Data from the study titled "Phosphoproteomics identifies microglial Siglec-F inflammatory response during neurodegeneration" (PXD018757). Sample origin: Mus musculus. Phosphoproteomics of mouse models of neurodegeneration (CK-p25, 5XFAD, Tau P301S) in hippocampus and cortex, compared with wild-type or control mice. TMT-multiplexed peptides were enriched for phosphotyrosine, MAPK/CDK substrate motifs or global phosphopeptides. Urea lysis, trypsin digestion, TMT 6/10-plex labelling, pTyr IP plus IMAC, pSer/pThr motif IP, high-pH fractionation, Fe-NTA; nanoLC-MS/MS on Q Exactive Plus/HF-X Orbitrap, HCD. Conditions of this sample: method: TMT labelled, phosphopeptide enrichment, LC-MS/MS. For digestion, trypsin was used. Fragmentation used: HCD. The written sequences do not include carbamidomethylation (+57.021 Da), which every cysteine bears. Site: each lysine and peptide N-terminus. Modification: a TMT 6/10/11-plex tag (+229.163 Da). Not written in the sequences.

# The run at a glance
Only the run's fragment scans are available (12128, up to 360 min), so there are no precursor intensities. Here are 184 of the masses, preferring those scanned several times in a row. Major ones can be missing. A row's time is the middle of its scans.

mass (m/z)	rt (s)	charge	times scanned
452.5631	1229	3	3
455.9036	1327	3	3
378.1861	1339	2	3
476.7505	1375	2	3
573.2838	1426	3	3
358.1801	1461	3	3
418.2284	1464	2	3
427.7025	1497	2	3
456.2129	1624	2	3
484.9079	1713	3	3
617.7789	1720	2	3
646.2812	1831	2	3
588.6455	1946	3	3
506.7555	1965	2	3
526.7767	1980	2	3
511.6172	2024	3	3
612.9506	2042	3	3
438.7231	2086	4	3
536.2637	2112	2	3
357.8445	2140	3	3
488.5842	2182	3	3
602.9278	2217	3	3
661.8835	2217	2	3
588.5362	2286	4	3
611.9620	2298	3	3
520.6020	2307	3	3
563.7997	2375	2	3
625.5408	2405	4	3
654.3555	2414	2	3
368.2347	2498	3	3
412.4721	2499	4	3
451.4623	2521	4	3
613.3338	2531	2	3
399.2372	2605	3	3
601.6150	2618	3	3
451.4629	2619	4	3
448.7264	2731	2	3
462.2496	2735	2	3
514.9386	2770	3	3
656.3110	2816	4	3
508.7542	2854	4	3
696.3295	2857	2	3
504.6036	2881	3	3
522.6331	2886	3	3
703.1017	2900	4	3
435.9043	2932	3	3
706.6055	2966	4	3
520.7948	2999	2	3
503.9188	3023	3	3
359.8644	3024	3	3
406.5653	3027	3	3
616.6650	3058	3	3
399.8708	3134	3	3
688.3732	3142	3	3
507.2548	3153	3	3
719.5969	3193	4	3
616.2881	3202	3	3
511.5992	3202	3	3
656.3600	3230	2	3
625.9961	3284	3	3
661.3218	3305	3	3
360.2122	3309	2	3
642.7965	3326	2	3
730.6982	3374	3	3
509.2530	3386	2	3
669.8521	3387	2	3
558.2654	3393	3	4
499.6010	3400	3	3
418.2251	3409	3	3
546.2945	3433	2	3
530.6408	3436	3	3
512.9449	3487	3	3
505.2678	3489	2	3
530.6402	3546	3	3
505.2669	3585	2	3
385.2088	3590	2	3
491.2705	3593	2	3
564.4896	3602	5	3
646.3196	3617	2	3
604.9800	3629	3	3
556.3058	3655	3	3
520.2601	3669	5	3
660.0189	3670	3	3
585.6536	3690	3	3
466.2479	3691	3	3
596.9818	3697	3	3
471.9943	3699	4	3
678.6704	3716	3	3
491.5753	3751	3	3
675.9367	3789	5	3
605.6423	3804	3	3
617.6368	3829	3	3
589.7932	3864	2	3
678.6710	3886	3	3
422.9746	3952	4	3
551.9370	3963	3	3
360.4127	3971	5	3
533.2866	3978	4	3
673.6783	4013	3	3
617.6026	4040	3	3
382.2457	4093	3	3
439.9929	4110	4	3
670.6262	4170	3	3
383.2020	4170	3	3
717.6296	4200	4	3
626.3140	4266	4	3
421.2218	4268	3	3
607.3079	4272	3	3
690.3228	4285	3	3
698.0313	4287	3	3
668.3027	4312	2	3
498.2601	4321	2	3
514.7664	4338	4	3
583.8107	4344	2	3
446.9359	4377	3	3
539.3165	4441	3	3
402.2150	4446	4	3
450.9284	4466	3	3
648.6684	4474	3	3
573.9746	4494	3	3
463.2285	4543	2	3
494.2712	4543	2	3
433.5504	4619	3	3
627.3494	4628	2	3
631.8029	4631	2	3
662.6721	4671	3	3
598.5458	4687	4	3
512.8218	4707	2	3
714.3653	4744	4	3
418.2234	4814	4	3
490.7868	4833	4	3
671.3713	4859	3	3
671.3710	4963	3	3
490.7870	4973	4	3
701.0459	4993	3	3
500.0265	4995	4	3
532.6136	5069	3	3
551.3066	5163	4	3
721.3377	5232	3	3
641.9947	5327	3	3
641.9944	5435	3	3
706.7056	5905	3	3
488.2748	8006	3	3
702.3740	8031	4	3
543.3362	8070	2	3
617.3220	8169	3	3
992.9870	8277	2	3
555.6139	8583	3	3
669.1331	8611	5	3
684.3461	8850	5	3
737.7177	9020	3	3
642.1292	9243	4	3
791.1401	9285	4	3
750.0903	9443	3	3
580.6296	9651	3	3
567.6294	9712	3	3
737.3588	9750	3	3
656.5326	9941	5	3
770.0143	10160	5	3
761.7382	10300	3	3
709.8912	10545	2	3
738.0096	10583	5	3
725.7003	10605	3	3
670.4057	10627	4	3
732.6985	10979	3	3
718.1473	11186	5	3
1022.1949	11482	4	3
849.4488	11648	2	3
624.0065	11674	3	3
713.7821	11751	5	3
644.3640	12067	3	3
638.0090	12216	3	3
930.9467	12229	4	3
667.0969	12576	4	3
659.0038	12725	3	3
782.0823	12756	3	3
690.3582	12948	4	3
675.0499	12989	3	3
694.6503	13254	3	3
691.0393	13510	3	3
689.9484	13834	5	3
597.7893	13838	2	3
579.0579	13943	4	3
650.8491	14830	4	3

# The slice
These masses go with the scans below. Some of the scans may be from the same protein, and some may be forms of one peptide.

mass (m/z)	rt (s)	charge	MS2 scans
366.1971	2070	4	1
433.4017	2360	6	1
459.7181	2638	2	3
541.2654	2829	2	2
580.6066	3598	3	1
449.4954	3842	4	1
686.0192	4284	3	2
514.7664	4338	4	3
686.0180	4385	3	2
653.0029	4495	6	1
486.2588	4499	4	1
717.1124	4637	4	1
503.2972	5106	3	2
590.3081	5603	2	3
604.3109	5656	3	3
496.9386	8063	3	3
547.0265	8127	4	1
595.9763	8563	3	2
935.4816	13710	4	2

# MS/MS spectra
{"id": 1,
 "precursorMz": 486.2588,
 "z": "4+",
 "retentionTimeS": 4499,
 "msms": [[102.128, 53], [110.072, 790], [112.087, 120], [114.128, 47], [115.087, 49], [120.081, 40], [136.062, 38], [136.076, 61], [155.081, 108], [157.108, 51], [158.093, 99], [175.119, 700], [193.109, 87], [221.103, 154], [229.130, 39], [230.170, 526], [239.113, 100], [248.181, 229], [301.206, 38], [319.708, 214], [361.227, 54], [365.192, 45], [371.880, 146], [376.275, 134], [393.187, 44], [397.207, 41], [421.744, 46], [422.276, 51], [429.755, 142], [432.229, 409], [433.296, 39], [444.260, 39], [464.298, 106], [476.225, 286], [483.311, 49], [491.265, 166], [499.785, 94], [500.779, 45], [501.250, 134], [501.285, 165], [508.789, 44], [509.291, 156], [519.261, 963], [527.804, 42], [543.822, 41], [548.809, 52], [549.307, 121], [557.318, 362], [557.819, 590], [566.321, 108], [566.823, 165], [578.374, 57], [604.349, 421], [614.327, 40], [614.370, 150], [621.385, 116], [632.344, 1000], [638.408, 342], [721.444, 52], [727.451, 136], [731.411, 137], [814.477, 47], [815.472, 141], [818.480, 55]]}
What it could be:
1) SDSLVPGTHT(ph)PPIRR, 99%
Protein: Phosphatase and actin regulator 1 (Phactr1, Q2M3X8)
Ion assignments: 110.072 [immonium H]; 112.087 [immonium R-NH3]; 155.081 [PG internal]; 157.108 [y1-H2O]; 158.093 [y1-NH3]; 175.119 [y1]; 221.103 [TH-H2O internal]; 230.170 [whole tag]; 239.113 [TH internal]; 319.708 [y5^2+]; 361.227 [y6-H3PO4^2+]; 393.187 [PGTH internal]; 429.755 [y7-H3PO4^2+]; 432.229 [b2]; 464.298 [PPIR internal]; 491.265 [a3]; 501.250 [b3-H2O]; 508.789 [y9-H3PO4^2+]; 519.261 [b3]; 557.318 [y10-H3PO4^2+]; 604.349 [a4]; 621.385 [y5-NH3]; 632.344 [b4]; 638.408 [y5]; 721.444 [y6-H3PO4]; 731.411 [b5]

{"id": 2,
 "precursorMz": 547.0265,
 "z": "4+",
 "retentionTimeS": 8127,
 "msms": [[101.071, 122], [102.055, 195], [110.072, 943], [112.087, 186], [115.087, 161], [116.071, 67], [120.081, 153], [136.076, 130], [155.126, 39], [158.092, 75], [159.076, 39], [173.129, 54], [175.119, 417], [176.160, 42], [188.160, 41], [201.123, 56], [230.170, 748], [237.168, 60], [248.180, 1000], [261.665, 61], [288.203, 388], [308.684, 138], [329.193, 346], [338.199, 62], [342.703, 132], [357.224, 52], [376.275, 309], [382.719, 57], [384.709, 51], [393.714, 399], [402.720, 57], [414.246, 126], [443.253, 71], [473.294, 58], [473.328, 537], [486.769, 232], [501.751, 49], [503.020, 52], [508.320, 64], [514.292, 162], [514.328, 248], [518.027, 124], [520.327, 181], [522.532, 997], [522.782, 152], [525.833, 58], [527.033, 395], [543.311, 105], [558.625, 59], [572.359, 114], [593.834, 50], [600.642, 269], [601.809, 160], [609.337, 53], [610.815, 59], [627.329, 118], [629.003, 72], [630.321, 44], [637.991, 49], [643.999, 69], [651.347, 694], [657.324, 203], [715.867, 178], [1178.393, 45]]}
What it could be:
1) EREIQSITDESRGS(ph)IR, 98%
Protein: Solute carrier family 12 member 5 (Slc12a5, Q91V14)
Ion assignments: 101.071 [immonium Q]; 102.055 [immonium E]; 112.087 [immonium R-NH3]; 158.092 [y1-NH3]; 175.119 [y1]; 230.170 [whole tag]; 288.203 [y2]; 329.193 [y6-H3PO4^2+]; 357.224 [y3-H3PO4]; 393.714 [y7-H3PO4^2+]; 414.246 [y4-H3PO4]; 443.253 [b5^2+]; 486.769 [b6^2+]; 501.751 [y9-H3PO4^2+]; 522.532 [precursor-H3PO4^4+]; 522.782 [precursor-H3PO4^4+ isotope]; 543.311 [b7^2+]; 558.625 [b12^3+]; 593.834 [b8^2+]; 601.809 [y11-H3PO4^2+]; 627.329 [b3-NH3]; 651.347 [b9^2+]; 715.867 [b10^2+]

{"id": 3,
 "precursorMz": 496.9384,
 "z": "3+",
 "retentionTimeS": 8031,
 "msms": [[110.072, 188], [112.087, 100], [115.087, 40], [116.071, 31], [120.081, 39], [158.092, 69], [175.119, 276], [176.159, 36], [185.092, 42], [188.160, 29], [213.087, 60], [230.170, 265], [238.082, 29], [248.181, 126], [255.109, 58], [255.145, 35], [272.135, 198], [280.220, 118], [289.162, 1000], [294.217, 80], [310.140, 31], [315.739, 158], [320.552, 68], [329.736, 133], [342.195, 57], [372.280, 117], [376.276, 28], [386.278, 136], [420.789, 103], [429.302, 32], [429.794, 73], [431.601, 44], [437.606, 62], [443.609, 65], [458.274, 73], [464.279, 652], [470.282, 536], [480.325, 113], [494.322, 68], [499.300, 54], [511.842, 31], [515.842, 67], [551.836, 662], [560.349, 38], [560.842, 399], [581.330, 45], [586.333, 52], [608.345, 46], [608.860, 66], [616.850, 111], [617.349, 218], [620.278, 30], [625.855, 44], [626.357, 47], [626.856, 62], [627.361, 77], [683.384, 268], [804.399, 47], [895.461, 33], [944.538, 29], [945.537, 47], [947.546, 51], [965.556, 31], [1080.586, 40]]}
What it could be:
1) KALS(ph)FDNR, 99%
Protein: Protein kinase C epsilon type (Prkce, P16054)
Ion assignments: 112.087 [immonium R-NH3]; 120.081 [immonium F]; 158.092 [y1-NH3]; 175.119 [y1]; 230.170 [whole tag]; 272.135 [y2-NH3]; 289.162 [y2]; 294.217 [b1^2+]; 329.736 [b2^2+]; 386.278 [b3^2+]; 420.789 [b4-H3PO4^2+]; 464.279 [precursor-H3PO4^3+]; 494.322 [b5-H3PO4^2+]; 551.836 [b6-H3PO4^2+]; 608.860 [b7-H3PO4^2+]; 620.278 [y5-H3PO4]; 804.399 [y7-H3PO4]

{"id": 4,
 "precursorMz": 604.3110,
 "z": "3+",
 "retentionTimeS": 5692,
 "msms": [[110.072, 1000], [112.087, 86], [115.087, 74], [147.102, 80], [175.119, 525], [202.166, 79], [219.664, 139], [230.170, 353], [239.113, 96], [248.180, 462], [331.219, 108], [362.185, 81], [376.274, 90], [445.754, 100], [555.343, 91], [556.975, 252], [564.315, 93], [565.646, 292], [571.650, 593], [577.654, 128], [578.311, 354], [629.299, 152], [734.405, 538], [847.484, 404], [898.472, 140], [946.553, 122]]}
What it could be:
1) FSNVGLVHTS(ph)ERR, 65%
2) FSNVGLVHT(ph)SERR, 35%
Too few site-determining ions to place the modification firmly.
Protein: SRC kinase signaling inhibitor 1 (Srcin1, Q9QWI6)
Ion assignments (top candidate): 110.072 [immonium H]; 112.087 [immonium R-NH3]; 175.119 [y1]; 230.170 [whole tag]; 239.113 [HT internal]; 331.219 [y2]; 571.650 [precursor-H3PO4^3+]; 578.311 [b3]; 734.405 [b5]; 847.484 [b6]; 946.553 [b7]

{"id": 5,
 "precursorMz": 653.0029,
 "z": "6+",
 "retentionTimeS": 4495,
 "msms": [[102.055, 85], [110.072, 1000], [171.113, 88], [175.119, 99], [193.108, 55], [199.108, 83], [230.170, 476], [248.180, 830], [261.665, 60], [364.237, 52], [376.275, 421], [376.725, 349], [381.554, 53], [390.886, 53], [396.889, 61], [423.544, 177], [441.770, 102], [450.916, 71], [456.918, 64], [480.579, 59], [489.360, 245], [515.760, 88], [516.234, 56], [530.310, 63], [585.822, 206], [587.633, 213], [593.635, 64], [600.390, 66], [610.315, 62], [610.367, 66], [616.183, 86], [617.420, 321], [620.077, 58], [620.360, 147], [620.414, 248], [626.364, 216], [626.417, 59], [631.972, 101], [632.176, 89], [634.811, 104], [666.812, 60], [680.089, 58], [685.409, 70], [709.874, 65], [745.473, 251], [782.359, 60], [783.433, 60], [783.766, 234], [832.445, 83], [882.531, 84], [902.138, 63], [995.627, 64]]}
What it could be: unassigned

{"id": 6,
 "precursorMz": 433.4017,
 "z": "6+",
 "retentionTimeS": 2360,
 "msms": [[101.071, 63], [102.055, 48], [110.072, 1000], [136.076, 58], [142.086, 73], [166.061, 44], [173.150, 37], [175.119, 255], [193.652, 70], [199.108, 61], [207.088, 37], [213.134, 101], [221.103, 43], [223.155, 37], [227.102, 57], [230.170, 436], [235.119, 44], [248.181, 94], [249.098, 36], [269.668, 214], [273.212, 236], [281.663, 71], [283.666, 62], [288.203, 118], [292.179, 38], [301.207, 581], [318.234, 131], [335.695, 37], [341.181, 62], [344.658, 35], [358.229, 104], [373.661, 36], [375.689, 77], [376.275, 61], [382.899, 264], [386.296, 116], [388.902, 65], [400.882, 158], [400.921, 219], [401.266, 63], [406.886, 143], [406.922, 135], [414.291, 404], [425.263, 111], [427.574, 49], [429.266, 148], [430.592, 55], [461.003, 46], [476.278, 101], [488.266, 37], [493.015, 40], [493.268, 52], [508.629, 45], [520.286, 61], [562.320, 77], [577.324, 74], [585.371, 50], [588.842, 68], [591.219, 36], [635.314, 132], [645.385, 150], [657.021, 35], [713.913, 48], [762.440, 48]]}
What it could be:
1) AIPEQHS(ph)PHLKEQHHIR, 99%
Protein: Nuclear receptor corepressor 2 (Ncor2, Q9WU42)
Ion assignments: 101.071 [immonium Q]; 102.055 [immonium E]; 110.072 [immonium H]; 175.119 [y1]; 199.108 [PE-CO internal]; 213.134 [y3^2+]; 227.102 [PE internal]; 230.170 [whole tag]; 235.119 [PH internal]; 273.212 [a1]; 281.663 [y4^2+]; 288.203 [y2]; 301.207 [b1]; 386.296 [a2]; 414.291 [b2]; 425.263 [y3]; 430.592 [y8^3+]; 476.278 [y9^3+]; 508.629 [y10^3+]; 562.320 [y4]; 588.842 [y7^2+]; 645.385 [y8^2+]; 713.913 [y9^2+]; 762.440 [y10^2+]

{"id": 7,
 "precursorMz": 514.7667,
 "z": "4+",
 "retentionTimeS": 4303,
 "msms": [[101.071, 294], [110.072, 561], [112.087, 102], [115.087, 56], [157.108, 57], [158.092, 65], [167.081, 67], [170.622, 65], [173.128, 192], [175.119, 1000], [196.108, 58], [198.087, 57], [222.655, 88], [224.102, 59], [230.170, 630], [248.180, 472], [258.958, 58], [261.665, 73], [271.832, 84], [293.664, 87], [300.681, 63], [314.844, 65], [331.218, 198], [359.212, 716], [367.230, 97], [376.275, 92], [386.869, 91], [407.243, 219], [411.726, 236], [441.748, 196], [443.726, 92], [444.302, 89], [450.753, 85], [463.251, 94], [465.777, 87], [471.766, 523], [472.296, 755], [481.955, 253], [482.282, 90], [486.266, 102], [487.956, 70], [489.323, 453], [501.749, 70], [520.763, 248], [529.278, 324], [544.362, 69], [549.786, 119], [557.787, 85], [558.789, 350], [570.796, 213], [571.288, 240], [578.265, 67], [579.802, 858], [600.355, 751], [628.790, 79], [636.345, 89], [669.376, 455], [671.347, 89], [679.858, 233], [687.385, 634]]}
What it could be:
1) EIQSITDESRGS(ph)IRR, 55%
2) EIQSITDES(ph)RGSIRR, 40%
Too few site-determining ions to place the modification firmly.
Protein: Solute carrier family 12 member 5 (Slc12a5, Q91V14)
Ion assignments (top candidate): 101.071 [immonium Q]; 112.087 [immonium R-NH3]; 157.108 [y1-H2O]; 158.092 [y1-NH3]; 175.119 [y1]; 222.655 [y3^2+]; 230.170 [whole tag]; 331.218 [y2]; 359.212 [b1]; 407.243 [y7-H3PO4^2+]; 444.302 [y3]; 471.766 [y8-H3PO4^2+]; 472.296 [b2]; 529.278 [y9-H3PO4^2+]; 578.265 [y9^2+]; 579.802 [y10-H3PO4^2+]; 600.355 [b3]; 628.790 [y10^2+]; 636.345 [y11-H3PO4^2+]; 669.376 [b4-H2O]; 679.858 [y12-H3PO4^2+]; 687.385 [b4]

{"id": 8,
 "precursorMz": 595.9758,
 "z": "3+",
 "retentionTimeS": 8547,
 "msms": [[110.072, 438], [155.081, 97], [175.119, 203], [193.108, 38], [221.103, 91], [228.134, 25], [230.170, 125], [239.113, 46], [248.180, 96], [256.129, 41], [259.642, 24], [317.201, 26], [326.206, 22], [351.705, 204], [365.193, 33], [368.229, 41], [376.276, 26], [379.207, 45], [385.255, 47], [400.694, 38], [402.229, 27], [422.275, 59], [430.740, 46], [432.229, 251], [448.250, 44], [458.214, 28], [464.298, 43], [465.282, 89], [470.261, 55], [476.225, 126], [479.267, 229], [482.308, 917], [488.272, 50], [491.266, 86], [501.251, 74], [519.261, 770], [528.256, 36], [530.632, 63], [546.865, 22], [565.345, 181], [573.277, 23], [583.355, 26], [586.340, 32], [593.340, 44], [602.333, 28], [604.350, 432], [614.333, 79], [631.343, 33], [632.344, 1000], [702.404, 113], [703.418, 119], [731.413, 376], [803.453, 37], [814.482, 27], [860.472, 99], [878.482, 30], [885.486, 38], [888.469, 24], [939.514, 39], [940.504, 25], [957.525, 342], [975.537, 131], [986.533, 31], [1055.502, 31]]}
Against scan 1, the neutral mass is about 156.10 Da lighter. The peaks in common include that scan's b2, b3, b4, b5 and y1. Moved by the same mass: scan 1's y5 to 482.308 (y4 here).
What it could be:
1) SDSLVPGTHT(ph)PPIR, 99%
Protein: Phosphatase and actin regulator 1 (Phactr1, Q2M3X8)
Ion assignments: 110.072 [immonium H]; 155.081 [PG internal]; 175.119 [y1]; 221.103 [TH-H2O internal]; 230.170 [whole tag]; 239.113 [TH internal]; 256.129 [PGT internal]; 317.201 [b1]; 351.705 [y6-H3PO4^2+]; 368.229 [y3-NH3]; 385.255 [y3]; 400.694 [y6^2+]; 402.229 [y7-H3PO4^2+]; 430.740 [y8-H3PO4^2+]; 432.229 [b2]; 464.298 [y4-H2O]; 465.282 [y4-NH3]; 479.267 [y9-H3PO4^2+]; 482.308 [y4]; 491.266 [a3]; 501.251 [b3-H2O]; 519.261 [b3]; 528.256 [y9^2+]; 565.345 [y5-H3PO4]; 604.350 [a4]; 614.333 [b4-H2O]; 632.344 [b4]; 702.404 [y6-H3PO4]; 703.418 [a5]; 731.413 [b5]; 803.453 [y7-H3PO4]; 860.472 [y8-H3PO4]; 885.486 [b7]; 957.525 [y9-H3PO4]; 986.533 [b8]; 1055.502 [y9]

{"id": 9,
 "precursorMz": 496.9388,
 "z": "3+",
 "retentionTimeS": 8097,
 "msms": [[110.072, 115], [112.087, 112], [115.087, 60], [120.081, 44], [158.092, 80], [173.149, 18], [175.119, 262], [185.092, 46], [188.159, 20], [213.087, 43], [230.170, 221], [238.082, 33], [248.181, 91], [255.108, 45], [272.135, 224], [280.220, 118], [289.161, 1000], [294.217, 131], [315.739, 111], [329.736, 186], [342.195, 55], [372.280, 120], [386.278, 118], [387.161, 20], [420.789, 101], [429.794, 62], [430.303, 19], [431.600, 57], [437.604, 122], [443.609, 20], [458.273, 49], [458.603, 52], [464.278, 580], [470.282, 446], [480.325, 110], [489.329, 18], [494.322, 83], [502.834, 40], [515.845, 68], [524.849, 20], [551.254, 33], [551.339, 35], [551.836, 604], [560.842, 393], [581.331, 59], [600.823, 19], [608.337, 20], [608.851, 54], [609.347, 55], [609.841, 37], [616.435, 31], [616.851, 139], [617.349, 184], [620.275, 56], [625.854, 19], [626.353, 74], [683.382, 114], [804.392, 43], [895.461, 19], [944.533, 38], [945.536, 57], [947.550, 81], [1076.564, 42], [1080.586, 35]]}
The same precursor as scan 3. Recurring here: scan 3's b1^2+, b2^2+, b3^2+, y1 and y2.
What it could be:
1) KALS(ph)FDNR, 99%
Protein: Protein kinase C epsilon type (Prkce, P16054)
Ion assignments: 112.087 [immonium R-NH3]; 120.081 [immonium F]; 158.092 [y1-NH3]; 175.119 [y1]; 230.170 [whole tag]; 272.135 [y2-NH3]; 289.161 [y2]; 294.217 [b1^2+]; 329.736 [b2^2+]; 386.278 [b3^2+]; 387.161 [y3-NH3]; 420.789 [b4-H3PO4^2+]; 464.278 [precursor-H3PO4^3+]; 494.322 [b5-H3PO4^2+]; 551.254 [y4]; 551.836 [b6-H3PO4^2+]; 600.823 [b6^2+]; 608.851 [b7-H3PO4^2+]; 609.347 [b7-H3PO4^2+ isotope]; 620.275 [y5-H3PO4]; 804.392 [y7-H3PO4]

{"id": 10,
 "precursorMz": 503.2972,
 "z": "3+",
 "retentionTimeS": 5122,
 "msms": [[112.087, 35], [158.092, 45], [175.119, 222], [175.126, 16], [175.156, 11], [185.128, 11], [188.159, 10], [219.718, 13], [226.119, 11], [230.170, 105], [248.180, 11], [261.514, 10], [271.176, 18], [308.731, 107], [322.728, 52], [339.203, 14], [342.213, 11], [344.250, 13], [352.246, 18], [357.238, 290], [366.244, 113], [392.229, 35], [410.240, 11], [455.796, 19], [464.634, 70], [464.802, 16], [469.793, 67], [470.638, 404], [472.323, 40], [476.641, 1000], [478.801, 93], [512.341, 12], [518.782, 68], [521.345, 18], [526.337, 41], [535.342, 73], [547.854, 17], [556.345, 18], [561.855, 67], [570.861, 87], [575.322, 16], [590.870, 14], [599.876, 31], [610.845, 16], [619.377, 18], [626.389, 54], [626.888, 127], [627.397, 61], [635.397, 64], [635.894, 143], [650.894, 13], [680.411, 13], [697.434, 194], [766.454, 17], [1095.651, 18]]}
What it could be:
1) GKS(ph)PQLALR, 99%
Protein: UBX domain-containing protein 6 (Ubxn6, Q99PL6)
Ion assignments: 112.087 [immonium R-NH3]; 158.092 [y1-NH3]; 175.119 [y1]; 230.170 [whole tag]; 271.176 [y2-NH3]; 322.728 [b2^2+]; 339.203 [PQL internal]; 342.213 [y3-NH3]; 357.238 [b3-H3PO4^2+]; 410.240 [PQLA internal]; 469.793 [b5-H3PO4^2+]; 470.638 [precursor-H3PO4^3+]; 472.323 [y4]; 518.782 [b5^2+]; 526.337 [b6-H3PO4^2+]; 561.855 [b7-H3PO4^2+]; 575.322 [b6^2+]; 610.845 [b7^2+]; 680.411 [y6-NH3]; 697.434 [y6]; 766.454 [y7-H3PO4]

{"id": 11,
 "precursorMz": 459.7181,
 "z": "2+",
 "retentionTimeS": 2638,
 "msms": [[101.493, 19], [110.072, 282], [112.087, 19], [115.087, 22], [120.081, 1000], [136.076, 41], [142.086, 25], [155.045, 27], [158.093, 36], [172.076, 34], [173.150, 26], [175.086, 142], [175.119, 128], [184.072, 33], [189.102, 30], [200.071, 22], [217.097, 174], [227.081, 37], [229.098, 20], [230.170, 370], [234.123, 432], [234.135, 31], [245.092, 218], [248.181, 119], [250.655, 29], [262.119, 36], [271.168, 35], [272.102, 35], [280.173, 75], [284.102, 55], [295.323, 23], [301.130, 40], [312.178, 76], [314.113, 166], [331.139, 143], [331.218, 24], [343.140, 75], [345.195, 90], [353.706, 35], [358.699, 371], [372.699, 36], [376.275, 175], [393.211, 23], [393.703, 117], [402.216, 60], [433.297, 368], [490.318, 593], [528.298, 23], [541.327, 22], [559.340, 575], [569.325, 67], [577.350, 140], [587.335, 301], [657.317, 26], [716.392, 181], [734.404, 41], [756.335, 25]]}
What it could be: no reliable match

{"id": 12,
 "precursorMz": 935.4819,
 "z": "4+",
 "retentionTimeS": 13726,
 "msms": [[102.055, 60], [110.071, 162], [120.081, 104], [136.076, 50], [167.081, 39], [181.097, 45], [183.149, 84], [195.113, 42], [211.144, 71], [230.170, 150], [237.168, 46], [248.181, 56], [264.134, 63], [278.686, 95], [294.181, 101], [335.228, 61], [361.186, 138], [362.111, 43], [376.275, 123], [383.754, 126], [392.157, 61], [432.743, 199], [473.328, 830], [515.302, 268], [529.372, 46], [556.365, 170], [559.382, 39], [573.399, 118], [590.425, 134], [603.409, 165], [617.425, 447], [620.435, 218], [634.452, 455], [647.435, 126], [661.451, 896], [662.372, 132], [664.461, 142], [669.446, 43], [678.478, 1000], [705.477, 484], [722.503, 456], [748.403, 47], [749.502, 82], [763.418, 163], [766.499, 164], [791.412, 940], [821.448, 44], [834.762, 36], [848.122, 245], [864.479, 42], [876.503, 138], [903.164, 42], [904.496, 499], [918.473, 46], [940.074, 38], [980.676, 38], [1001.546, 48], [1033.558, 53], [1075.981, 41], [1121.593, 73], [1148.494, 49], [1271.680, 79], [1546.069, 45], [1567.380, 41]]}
What it could be:
1) GLDFEIPPPS(ph)PPLNLHELSGPAEGTPLT(ph)PK, 60%
2) GLDFEIPPPSPPLNLHELS(ph)GPAEGTPLT(ph)PK, 15%
3) GLDFEIPPPSPPLNLHELSGPAEGT(ph)PLT(ph)PK, 15%
Too few site-determining ions to place the modification firmly.
Protein: SRC kinase signaling inhibitor 1 (Srcin1, Q9QWI6)
Ion assignments (top candidate): 102.055 [immonium E]; 110.071 [immonium H]; 120.081 [immonium F]; 230.170 [whole tag]; 237.168 [y2^2+]; 278.686 [y3-H3PO4^2+]; 335.228 [y4-H3PO4^2+]; 362.111 [PPS(ph) internal]; 376.275 [y1]; 383.754 [y5-H3PO4^2+]; 392.157 [PLT(ph) internal]; 432.743 [y5^2+]; 473.328 [y2]; 515.302 [b3]; 556.365 [y3-H3PO4]; 662.372 [b4]; 669.446 [y4-H3PO4]; 763.418 [a5]; 766.499 [y5-H3PO4]; 791.412 [b5]; 864.479 [y5]; 876.503 [a6]; 904.496 [b6]; 1001.546 [b7]

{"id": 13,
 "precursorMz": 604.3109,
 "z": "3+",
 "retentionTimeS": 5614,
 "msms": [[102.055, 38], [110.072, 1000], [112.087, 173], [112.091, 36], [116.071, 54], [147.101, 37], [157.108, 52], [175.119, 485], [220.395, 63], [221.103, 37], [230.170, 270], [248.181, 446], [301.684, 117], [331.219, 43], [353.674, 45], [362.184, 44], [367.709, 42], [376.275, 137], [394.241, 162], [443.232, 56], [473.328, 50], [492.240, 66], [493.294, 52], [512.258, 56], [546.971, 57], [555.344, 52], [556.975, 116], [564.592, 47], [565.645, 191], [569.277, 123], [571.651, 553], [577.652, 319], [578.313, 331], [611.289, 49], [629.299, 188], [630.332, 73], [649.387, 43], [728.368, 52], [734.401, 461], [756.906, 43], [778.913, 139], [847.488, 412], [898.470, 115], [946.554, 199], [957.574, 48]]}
What it could be:
1) FSNVGLVHTS(ph)ERR, 70%
2) FSNVGLVHT(ph)SERR, 25%
Too few site-determining ions to place the modification firmly.
Protein: SRC kinase signaling inhibitor 1 (Srcin1, Q9QWI6)
Ion assignments (top candidate): 102.055 [immonium E]; 110.072 [immonium H]; 112.087 [immonium R-NH3]; 157.108 [y1-H2O]; 175.119 [y1]; 230.170 [whole tag]; 331.219 [y2]; 443.232 [y3-NH3]; 571.651 [precursor-H3PO4^3+]; 578.313 [b3]; 630.332 [y5-H3PO4]; 734.401 [b5]; 847.488 [b6]; 946.554 [b7]

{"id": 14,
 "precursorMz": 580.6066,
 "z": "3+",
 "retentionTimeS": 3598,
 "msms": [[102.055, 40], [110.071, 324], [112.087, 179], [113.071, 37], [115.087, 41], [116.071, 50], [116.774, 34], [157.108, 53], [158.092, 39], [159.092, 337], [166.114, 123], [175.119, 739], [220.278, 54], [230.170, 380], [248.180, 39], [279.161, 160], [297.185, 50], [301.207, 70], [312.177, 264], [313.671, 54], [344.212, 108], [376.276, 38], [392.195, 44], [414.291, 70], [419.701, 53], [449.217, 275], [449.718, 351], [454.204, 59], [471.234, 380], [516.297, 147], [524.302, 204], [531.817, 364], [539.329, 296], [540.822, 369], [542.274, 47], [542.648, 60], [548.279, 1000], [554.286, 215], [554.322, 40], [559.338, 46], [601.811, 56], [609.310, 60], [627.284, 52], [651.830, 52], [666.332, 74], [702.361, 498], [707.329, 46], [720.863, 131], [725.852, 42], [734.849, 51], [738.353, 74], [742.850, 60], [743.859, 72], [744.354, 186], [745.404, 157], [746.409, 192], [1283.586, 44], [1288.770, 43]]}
What it could be:
1) ALS(ph)FDNRGEEHR, 99%
Protein: Protein kinase C epsilon type (Prkce, P16054)
Ion assignments: 102.055 [immonium E]; 110.071 [immonium H]; 112.087 [immonium R-NH3]; 157.108 [y1-H2O]; 158.092 [y1-NH3]; 175.119 [y1]; 230.170 [whole tag]; 301.207 [b1]; 312.177 [y2]; 392.195 [y6^2+]; 414.291 [b2]; 449.217 [y7^2+]; 627.284 [y5]; 745.404 [b5-H3PO4]

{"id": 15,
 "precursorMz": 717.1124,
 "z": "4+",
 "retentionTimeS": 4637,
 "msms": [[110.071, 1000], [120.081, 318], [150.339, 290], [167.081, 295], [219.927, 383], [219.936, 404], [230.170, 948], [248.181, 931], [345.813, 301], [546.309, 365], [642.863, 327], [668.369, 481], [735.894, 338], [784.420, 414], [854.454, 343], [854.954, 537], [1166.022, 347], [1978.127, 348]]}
What it could be:
1) ASSATDGQLAS(ph)PGENGEVRPGQAK, 55%
Protein: Protein kinase C epsilon type (Prkce, P16054), if the peptide is right
Ion assignments: 230.170 [whole tag]; 546.309 [b4]; 642.863 [y10^2+]; 735.894 [y12^2+]; 784.420 [y13^2+]; 854.454 [y15-H3PO4^2+]; 854.954 [y15-H3PO4^2+ isotope]

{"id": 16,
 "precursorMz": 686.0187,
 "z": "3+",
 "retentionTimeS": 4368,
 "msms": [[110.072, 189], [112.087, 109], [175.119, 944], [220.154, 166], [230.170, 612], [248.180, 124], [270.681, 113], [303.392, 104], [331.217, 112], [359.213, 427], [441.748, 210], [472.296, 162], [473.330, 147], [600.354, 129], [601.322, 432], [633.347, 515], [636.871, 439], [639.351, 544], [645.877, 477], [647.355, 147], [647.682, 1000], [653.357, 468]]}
What it could be:
1) EIQS(ph)ITDESRGSIRR, 40%
2) EIQSITDESRGS(ph)IRR, 20%
3) EIQSITDES(ph)RGSIRR, 15%
4) EIQSIT(ph)DESRGSIRR, 10%
Too few site-determining ions to place the modification firmly.
Protein: Solute carrier family 12 member 5 (Slc12a5, Q91V14)
Ion assignments (top candidate): 112.087 [immonium R-NH3]; 175.119 [y1]; 230.170 [whole tag]; 331.217 [y2]; 359.213 [b1]; 472.296 [b2]; 600.354 [b3]; 653.357 [precursor-H3PO4^3+]

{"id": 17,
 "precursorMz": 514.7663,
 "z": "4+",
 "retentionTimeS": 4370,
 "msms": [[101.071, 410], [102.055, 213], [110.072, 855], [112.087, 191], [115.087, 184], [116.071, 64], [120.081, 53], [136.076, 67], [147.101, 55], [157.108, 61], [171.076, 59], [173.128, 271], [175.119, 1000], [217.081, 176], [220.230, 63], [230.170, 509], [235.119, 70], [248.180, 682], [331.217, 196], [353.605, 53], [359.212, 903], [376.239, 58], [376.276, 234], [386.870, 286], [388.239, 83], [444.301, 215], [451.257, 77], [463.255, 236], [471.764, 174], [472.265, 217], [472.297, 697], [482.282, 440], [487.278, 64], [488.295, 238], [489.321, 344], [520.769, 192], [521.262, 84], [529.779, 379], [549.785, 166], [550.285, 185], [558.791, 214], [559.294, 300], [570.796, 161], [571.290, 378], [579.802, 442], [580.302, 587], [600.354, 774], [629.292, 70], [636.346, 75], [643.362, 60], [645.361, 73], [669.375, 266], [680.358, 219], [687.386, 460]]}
What it could be:
1) EIQSITDESRGS(ph)IRR, 50%
2) EIQSITDES(ph)RGSIRR, 40%
Too few site-determining ions to place the modification firmly.
Protein: Solute carrier family 12 member 5 (Slc12a5, Q91V14)
Ion assignments (top candidate): 101.071 [immonium Q]; 102.055 [immonium E]; 112.087 [immonium R-NH3]; 157.108 [y1-H2O]; 175.119 [y1]; 230.170 [whole tag]; 331.217 [y2]; 359.212 [b1]; 444.301 [y3]; 471.764 [y8-H3PO4^2+]; 472.297 [b2]; 579.802 [y10-H3PO4^2+]; 580.302 [y10-H3PO4^2+ isotope]; 600.354 [b3]; 636.346 [y11-H3PO4^2+]; 669.375 [b4-H2O]; 687.386 [b4]

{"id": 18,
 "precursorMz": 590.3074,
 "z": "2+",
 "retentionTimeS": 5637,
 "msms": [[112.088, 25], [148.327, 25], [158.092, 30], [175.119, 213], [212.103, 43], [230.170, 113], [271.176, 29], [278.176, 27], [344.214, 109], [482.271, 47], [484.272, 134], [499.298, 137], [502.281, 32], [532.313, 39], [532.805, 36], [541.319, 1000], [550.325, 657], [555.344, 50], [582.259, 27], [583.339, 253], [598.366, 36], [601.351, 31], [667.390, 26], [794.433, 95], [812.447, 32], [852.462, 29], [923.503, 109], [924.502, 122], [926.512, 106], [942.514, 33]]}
What it could be:
1) NAS(ph)VPNLR, 99%
Protein: Mitochondrial fission regulator 1-like (Mtfr1l, Q9CWE0)
Ion assignments: 112.088 [immonium R-NH3]; 158.092 [y1-NH3]; 175.119 [y1]; 212.103 [PN internal]; 230.170 [whole tag]; 271.176 [y2-NH3]; 344.214 [b1]; 482.271 [y4-NH3]; 484.272 [b3-H3PO4]; 499.298 [y4]; 541.319 [precursor-H3PO4^2+]; 583.339 [b4-H3PO4]; 598.366 [y5]; 667.390 [y6-H3PO4]; 794.433 [b6-H3PO4]

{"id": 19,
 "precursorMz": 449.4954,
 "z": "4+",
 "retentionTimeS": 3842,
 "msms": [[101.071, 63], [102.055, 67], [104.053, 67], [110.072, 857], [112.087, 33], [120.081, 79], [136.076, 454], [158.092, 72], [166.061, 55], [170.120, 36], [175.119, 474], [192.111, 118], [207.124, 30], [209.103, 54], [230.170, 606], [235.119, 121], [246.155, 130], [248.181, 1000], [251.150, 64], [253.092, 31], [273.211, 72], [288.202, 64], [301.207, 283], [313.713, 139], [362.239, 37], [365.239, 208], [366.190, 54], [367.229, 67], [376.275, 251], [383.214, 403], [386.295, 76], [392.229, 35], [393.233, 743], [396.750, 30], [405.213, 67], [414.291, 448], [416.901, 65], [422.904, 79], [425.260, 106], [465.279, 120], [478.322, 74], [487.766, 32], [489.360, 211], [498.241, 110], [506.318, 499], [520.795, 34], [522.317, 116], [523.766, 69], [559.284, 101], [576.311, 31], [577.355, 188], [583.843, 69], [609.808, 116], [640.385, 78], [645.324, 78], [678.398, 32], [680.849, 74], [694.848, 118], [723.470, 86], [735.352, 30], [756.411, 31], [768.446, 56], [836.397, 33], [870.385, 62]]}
Compared with scan 6, the neutral mass is about 800.41 Da lighter. Recurring here: that scan's b1 and b2. Moved by the same mass, divided by the ion's charge: scan 6's y9^2+ to 313.713 (y3^2+ here), y10^2+ to 362.239 (y4^2+ here).
What it could be:
1) AIPEQHS(ph)PHLK, 99%
Protein: Nuclear receptor corepressor 2 (Ncor2, Q9WU42)
Ion assignments: 101.071 [immonium Q]; 102.055 [immonium E]; 110.072 [immonium H]; 230.170 [whole tag]; 273.211 [a1]; 301.207 [b1]; 313.713 [y3^2+]; 362.239 [y4^2+]; 376.275 [y1]; 386.295 [a2]; 396.750 [y5-H3PO4^2+]; 414.291 [b2]; 465.279 [y6-H3PO4^2+]; 487.766 [b7-H3PO4^2+]; 489.360 [y2]; 640.385 [b4]; 723.470 [y4]; 768.446 [b5]

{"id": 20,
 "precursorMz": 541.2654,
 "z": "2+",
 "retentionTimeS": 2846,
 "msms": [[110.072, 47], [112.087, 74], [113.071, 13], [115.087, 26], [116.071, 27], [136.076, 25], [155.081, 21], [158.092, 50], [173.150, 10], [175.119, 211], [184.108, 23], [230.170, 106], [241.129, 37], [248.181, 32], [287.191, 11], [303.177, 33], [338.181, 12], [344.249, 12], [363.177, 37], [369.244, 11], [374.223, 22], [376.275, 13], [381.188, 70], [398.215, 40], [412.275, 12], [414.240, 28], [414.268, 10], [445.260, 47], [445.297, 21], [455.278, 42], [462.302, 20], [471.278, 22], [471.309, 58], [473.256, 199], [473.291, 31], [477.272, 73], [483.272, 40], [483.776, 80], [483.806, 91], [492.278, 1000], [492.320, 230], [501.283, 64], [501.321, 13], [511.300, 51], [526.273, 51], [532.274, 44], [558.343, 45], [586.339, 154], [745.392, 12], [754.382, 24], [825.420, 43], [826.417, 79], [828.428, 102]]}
What it could be:
1) GGELPGS(ph)R, 98%
Protein: PHD finger protein 24 (Phf24, Q80TL4)
Ion assignments: 112.087 [immonium R-NH3]; 155.081 [PG internal]; 158.092 [y1-NH3]; 175.119 [y1]; 230.170 [whole tag]; 287.191 [b1]; 398.215 [y4-H3PO4]; 445.260 [a3]; 473.256 [b3]; 492.278 [precursor-H3PO4^2+]; 511.300 [y5-H3PO4]; 558.343 [a4]; 586.339 [b4]

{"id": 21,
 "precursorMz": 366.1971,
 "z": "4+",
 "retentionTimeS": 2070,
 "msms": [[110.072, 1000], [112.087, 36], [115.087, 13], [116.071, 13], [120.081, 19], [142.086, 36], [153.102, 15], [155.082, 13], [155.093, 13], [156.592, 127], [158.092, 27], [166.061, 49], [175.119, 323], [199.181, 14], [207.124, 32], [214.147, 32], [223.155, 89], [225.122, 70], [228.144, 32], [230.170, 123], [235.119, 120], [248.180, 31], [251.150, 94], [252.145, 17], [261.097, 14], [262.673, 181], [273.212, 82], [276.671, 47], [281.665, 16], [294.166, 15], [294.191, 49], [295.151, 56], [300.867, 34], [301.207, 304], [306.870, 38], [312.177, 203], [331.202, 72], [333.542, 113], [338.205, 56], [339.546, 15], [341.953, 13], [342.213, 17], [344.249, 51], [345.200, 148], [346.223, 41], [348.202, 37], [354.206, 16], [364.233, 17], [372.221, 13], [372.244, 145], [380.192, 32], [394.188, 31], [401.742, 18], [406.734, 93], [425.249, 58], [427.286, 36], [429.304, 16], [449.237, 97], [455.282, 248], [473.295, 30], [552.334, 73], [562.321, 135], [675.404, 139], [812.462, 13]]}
What it could be:
1) AAT(ph)PHLLHHR, 99%
Protein: Zinc finger CCCH domain-containing protein 4 (Zc3h4, Q6ZPZ3)
Ion assignments: 110.072 [immonium H]; 112.087 [immonium R-NH3]; 156.592 [y2^2+]; 158.092 [y1-NH3]; 175.119 [y1]; 207.124 [PH-CO internal]; 223.155 [HL-CO internal]; 225.122 [y3^2+]; 230.170 [whole tag]; 235.119 [PH internal]; 251.150 [HL internal]; 273.212 [a1]; 281.665 [y4^2+]; 294.166 [y2-H2O]; 295.151 [y2-NH3]; 301.207 [b1]; 312.177 [y2]; 338.205 [y5^2+]; 344.249 [a2]; 345.200 [b5-H3PO4^2+]; 348.202 [PHL internal]; 364.233 [HLL internal]; 372.244 [b2]; 394.188 [b5^2+]; 401.742 [b6-H3PO4^2+]; 406.734 [y6^2+]; 449.237 [y3]; 455.282 [b3-H3PO4]; 552.334 [b4-H3PO4]; 562.321 [y4]; 675.404 [y5]; 812.462 [y6]

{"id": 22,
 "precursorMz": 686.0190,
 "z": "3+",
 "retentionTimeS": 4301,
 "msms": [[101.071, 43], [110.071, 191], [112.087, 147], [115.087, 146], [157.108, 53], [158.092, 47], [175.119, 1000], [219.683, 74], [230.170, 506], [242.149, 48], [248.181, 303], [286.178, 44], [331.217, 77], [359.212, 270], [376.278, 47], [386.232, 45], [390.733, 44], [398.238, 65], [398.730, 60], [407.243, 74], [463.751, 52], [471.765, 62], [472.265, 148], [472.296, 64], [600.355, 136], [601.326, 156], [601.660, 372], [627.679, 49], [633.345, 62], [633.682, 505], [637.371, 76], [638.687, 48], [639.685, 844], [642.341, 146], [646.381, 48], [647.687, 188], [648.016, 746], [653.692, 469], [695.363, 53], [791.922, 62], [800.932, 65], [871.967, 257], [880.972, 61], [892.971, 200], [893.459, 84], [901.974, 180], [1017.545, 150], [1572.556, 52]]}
What it could be:
1) EIQSITDESRGS(ph)IRR, 50%
2) EIQSITDES(ph)RGSIRR, 40%
3) EIQS(ph)ITDESRGSIRR, 5%
Too few site-determining ions to place the modification firmly.
Protein: Solute carrier family 12 member 5 (Slc12a5, Q91V14)
Ion assignments (top candidate): 101.071 [immonium Q]; 112.087 [immonium R-NH3]; 157.108 [y1-H2O]; 158.092 [y1-NH3]; 175.119 [y1]; 230.170 [whole tag]; 331.217 [y2]; 359.212 [b1]; 407.243 [y7-H3PO4^2+]; 471.765 [y8-H3PO4^2+]; 472.296 [b2]; 600.355 [b3]

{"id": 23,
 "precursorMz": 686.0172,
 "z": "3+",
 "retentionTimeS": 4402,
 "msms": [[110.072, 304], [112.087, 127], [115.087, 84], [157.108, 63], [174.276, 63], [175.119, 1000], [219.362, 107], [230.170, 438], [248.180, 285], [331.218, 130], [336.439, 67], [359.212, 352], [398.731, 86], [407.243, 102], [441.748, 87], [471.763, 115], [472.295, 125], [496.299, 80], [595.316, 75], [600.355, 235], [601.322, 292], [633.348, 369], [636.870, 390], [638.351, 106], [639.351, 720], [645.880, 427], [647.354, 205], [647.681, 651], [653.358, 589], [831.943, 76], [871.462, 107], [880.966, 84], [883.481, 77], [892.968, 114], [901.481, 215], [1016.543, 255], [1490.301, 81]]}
What it could be:
1) EIQSITDES(ph)RGSIRR, 50%
2) EIQSITDESRGS(ph)IRR, 45%
Too few site-determining ions to place the modification firmly.
Protein: Solute carrier family 12 member 5 (Slc12a5, Q91V14)
Ion assignments (top candidate): 112.087 [immonium R-NH3]; 157.108 [y1-H2O]; 175.119 [y1]; 230.170 [whole tag]; 331.218 [y2]; 359.212 [b1]; 407.243 [y7-H3PO4^2+]; 471.763 [y8-H3PO4^2+]; 472.295 [b2]; 600.355 [b3]; 653.358 [precursor-H3PO4^3+]; 1016.543 [b7]

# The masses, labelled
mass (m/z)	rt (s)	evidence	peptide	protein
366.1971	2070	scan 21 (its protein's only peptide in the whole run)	AAT(ph)PHLLHHR	Zc3h4 (rests on one peptide)
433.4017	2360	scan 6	AIPEQHS(ph)PHLKEQHHIR	Ncor2
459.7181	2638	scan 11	unassigned	-
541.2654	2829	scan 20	GGELPGS(ph)R	Phf24
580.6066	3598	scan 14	ALS(ph)FDNRGEEHR	Prkce
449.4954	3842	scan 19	AIPEQHS(ph)PHLK	Ncor2
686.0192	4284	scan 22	EIQSITDESRGS(ph)IRR (site uncertain)	Slc12a5
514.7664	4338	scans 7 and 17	EIQSITDESRGS(ph)IRR (site uncertain)	Slc12a5
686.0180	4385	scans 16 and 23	EIQSITDES(ph)RGSIRR (site uncertain)	Slc12a5
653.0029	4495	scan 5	unassigned	-
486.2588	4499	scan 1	SDSLVPGTHT(ph)PPIRR	Phactr1
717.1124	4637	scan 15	ASSATDGQLAS(ph)PGENGEVRPGQAK (uncertain)	Prkce, if the peptide is right
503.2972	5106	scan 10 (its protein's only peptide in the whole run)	GKS(ph)PQLALR	Ubxn6 (rests on one peptide)
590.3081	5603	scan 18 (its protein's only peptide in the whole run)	NAS(ph)VPNLR	Mtfr1l (rests on one peptide)
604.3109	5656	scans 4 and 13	FSNVGLVHTS(ph)ERR (site uncertain)	Srcin1
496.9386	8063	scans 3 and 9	KALS(ph)FDNR	Prkce
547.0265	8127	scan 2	EREIQSITDESRGS(ph)IR	Slc12a5
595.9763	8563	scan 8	SDSLVPGTHT(ph)PPIR	Phactr1
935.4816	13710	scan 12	GLDFEIPPPS(ph)PPLNLHELSGPAEGTPLT(ph)PK (site uncertain)	Srcin1

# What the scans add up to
- Scans 1 and 8: 2 peptides of Phosphatase and actin regulator 1 (Phactr1, Q2M3X8). These scans cover residues 95-109 of its 580 residues.
- Scans 2, 7, 16, 17, 22 and 23: 2 peptides of Solute carrier family 12 member 5 (Slc12a5, Q91V14). These scans cover residues 950-966 of its 1138 residues.
- Scans 3, 9 and 14: 2 peptides of Protein kinase C epsilon type (Prkce, P16054). These scans cover residues 365-377 of its 737 residues. Scan 15 may belong here too.
- Scans 4, 12 and 13: 2 peptides of SRC kinase signaling inhibitor 1 (Srcin1, Q9QWI6). These scans cover residues 78-90 and 924-953 of its 1250 residues.
- Scans 6 and 19: 2 peptides of Nuclear receptor corepressor 2 (Ncor2, Q9WU42). These scans cover residues 1303-1319 of its 2472 residues.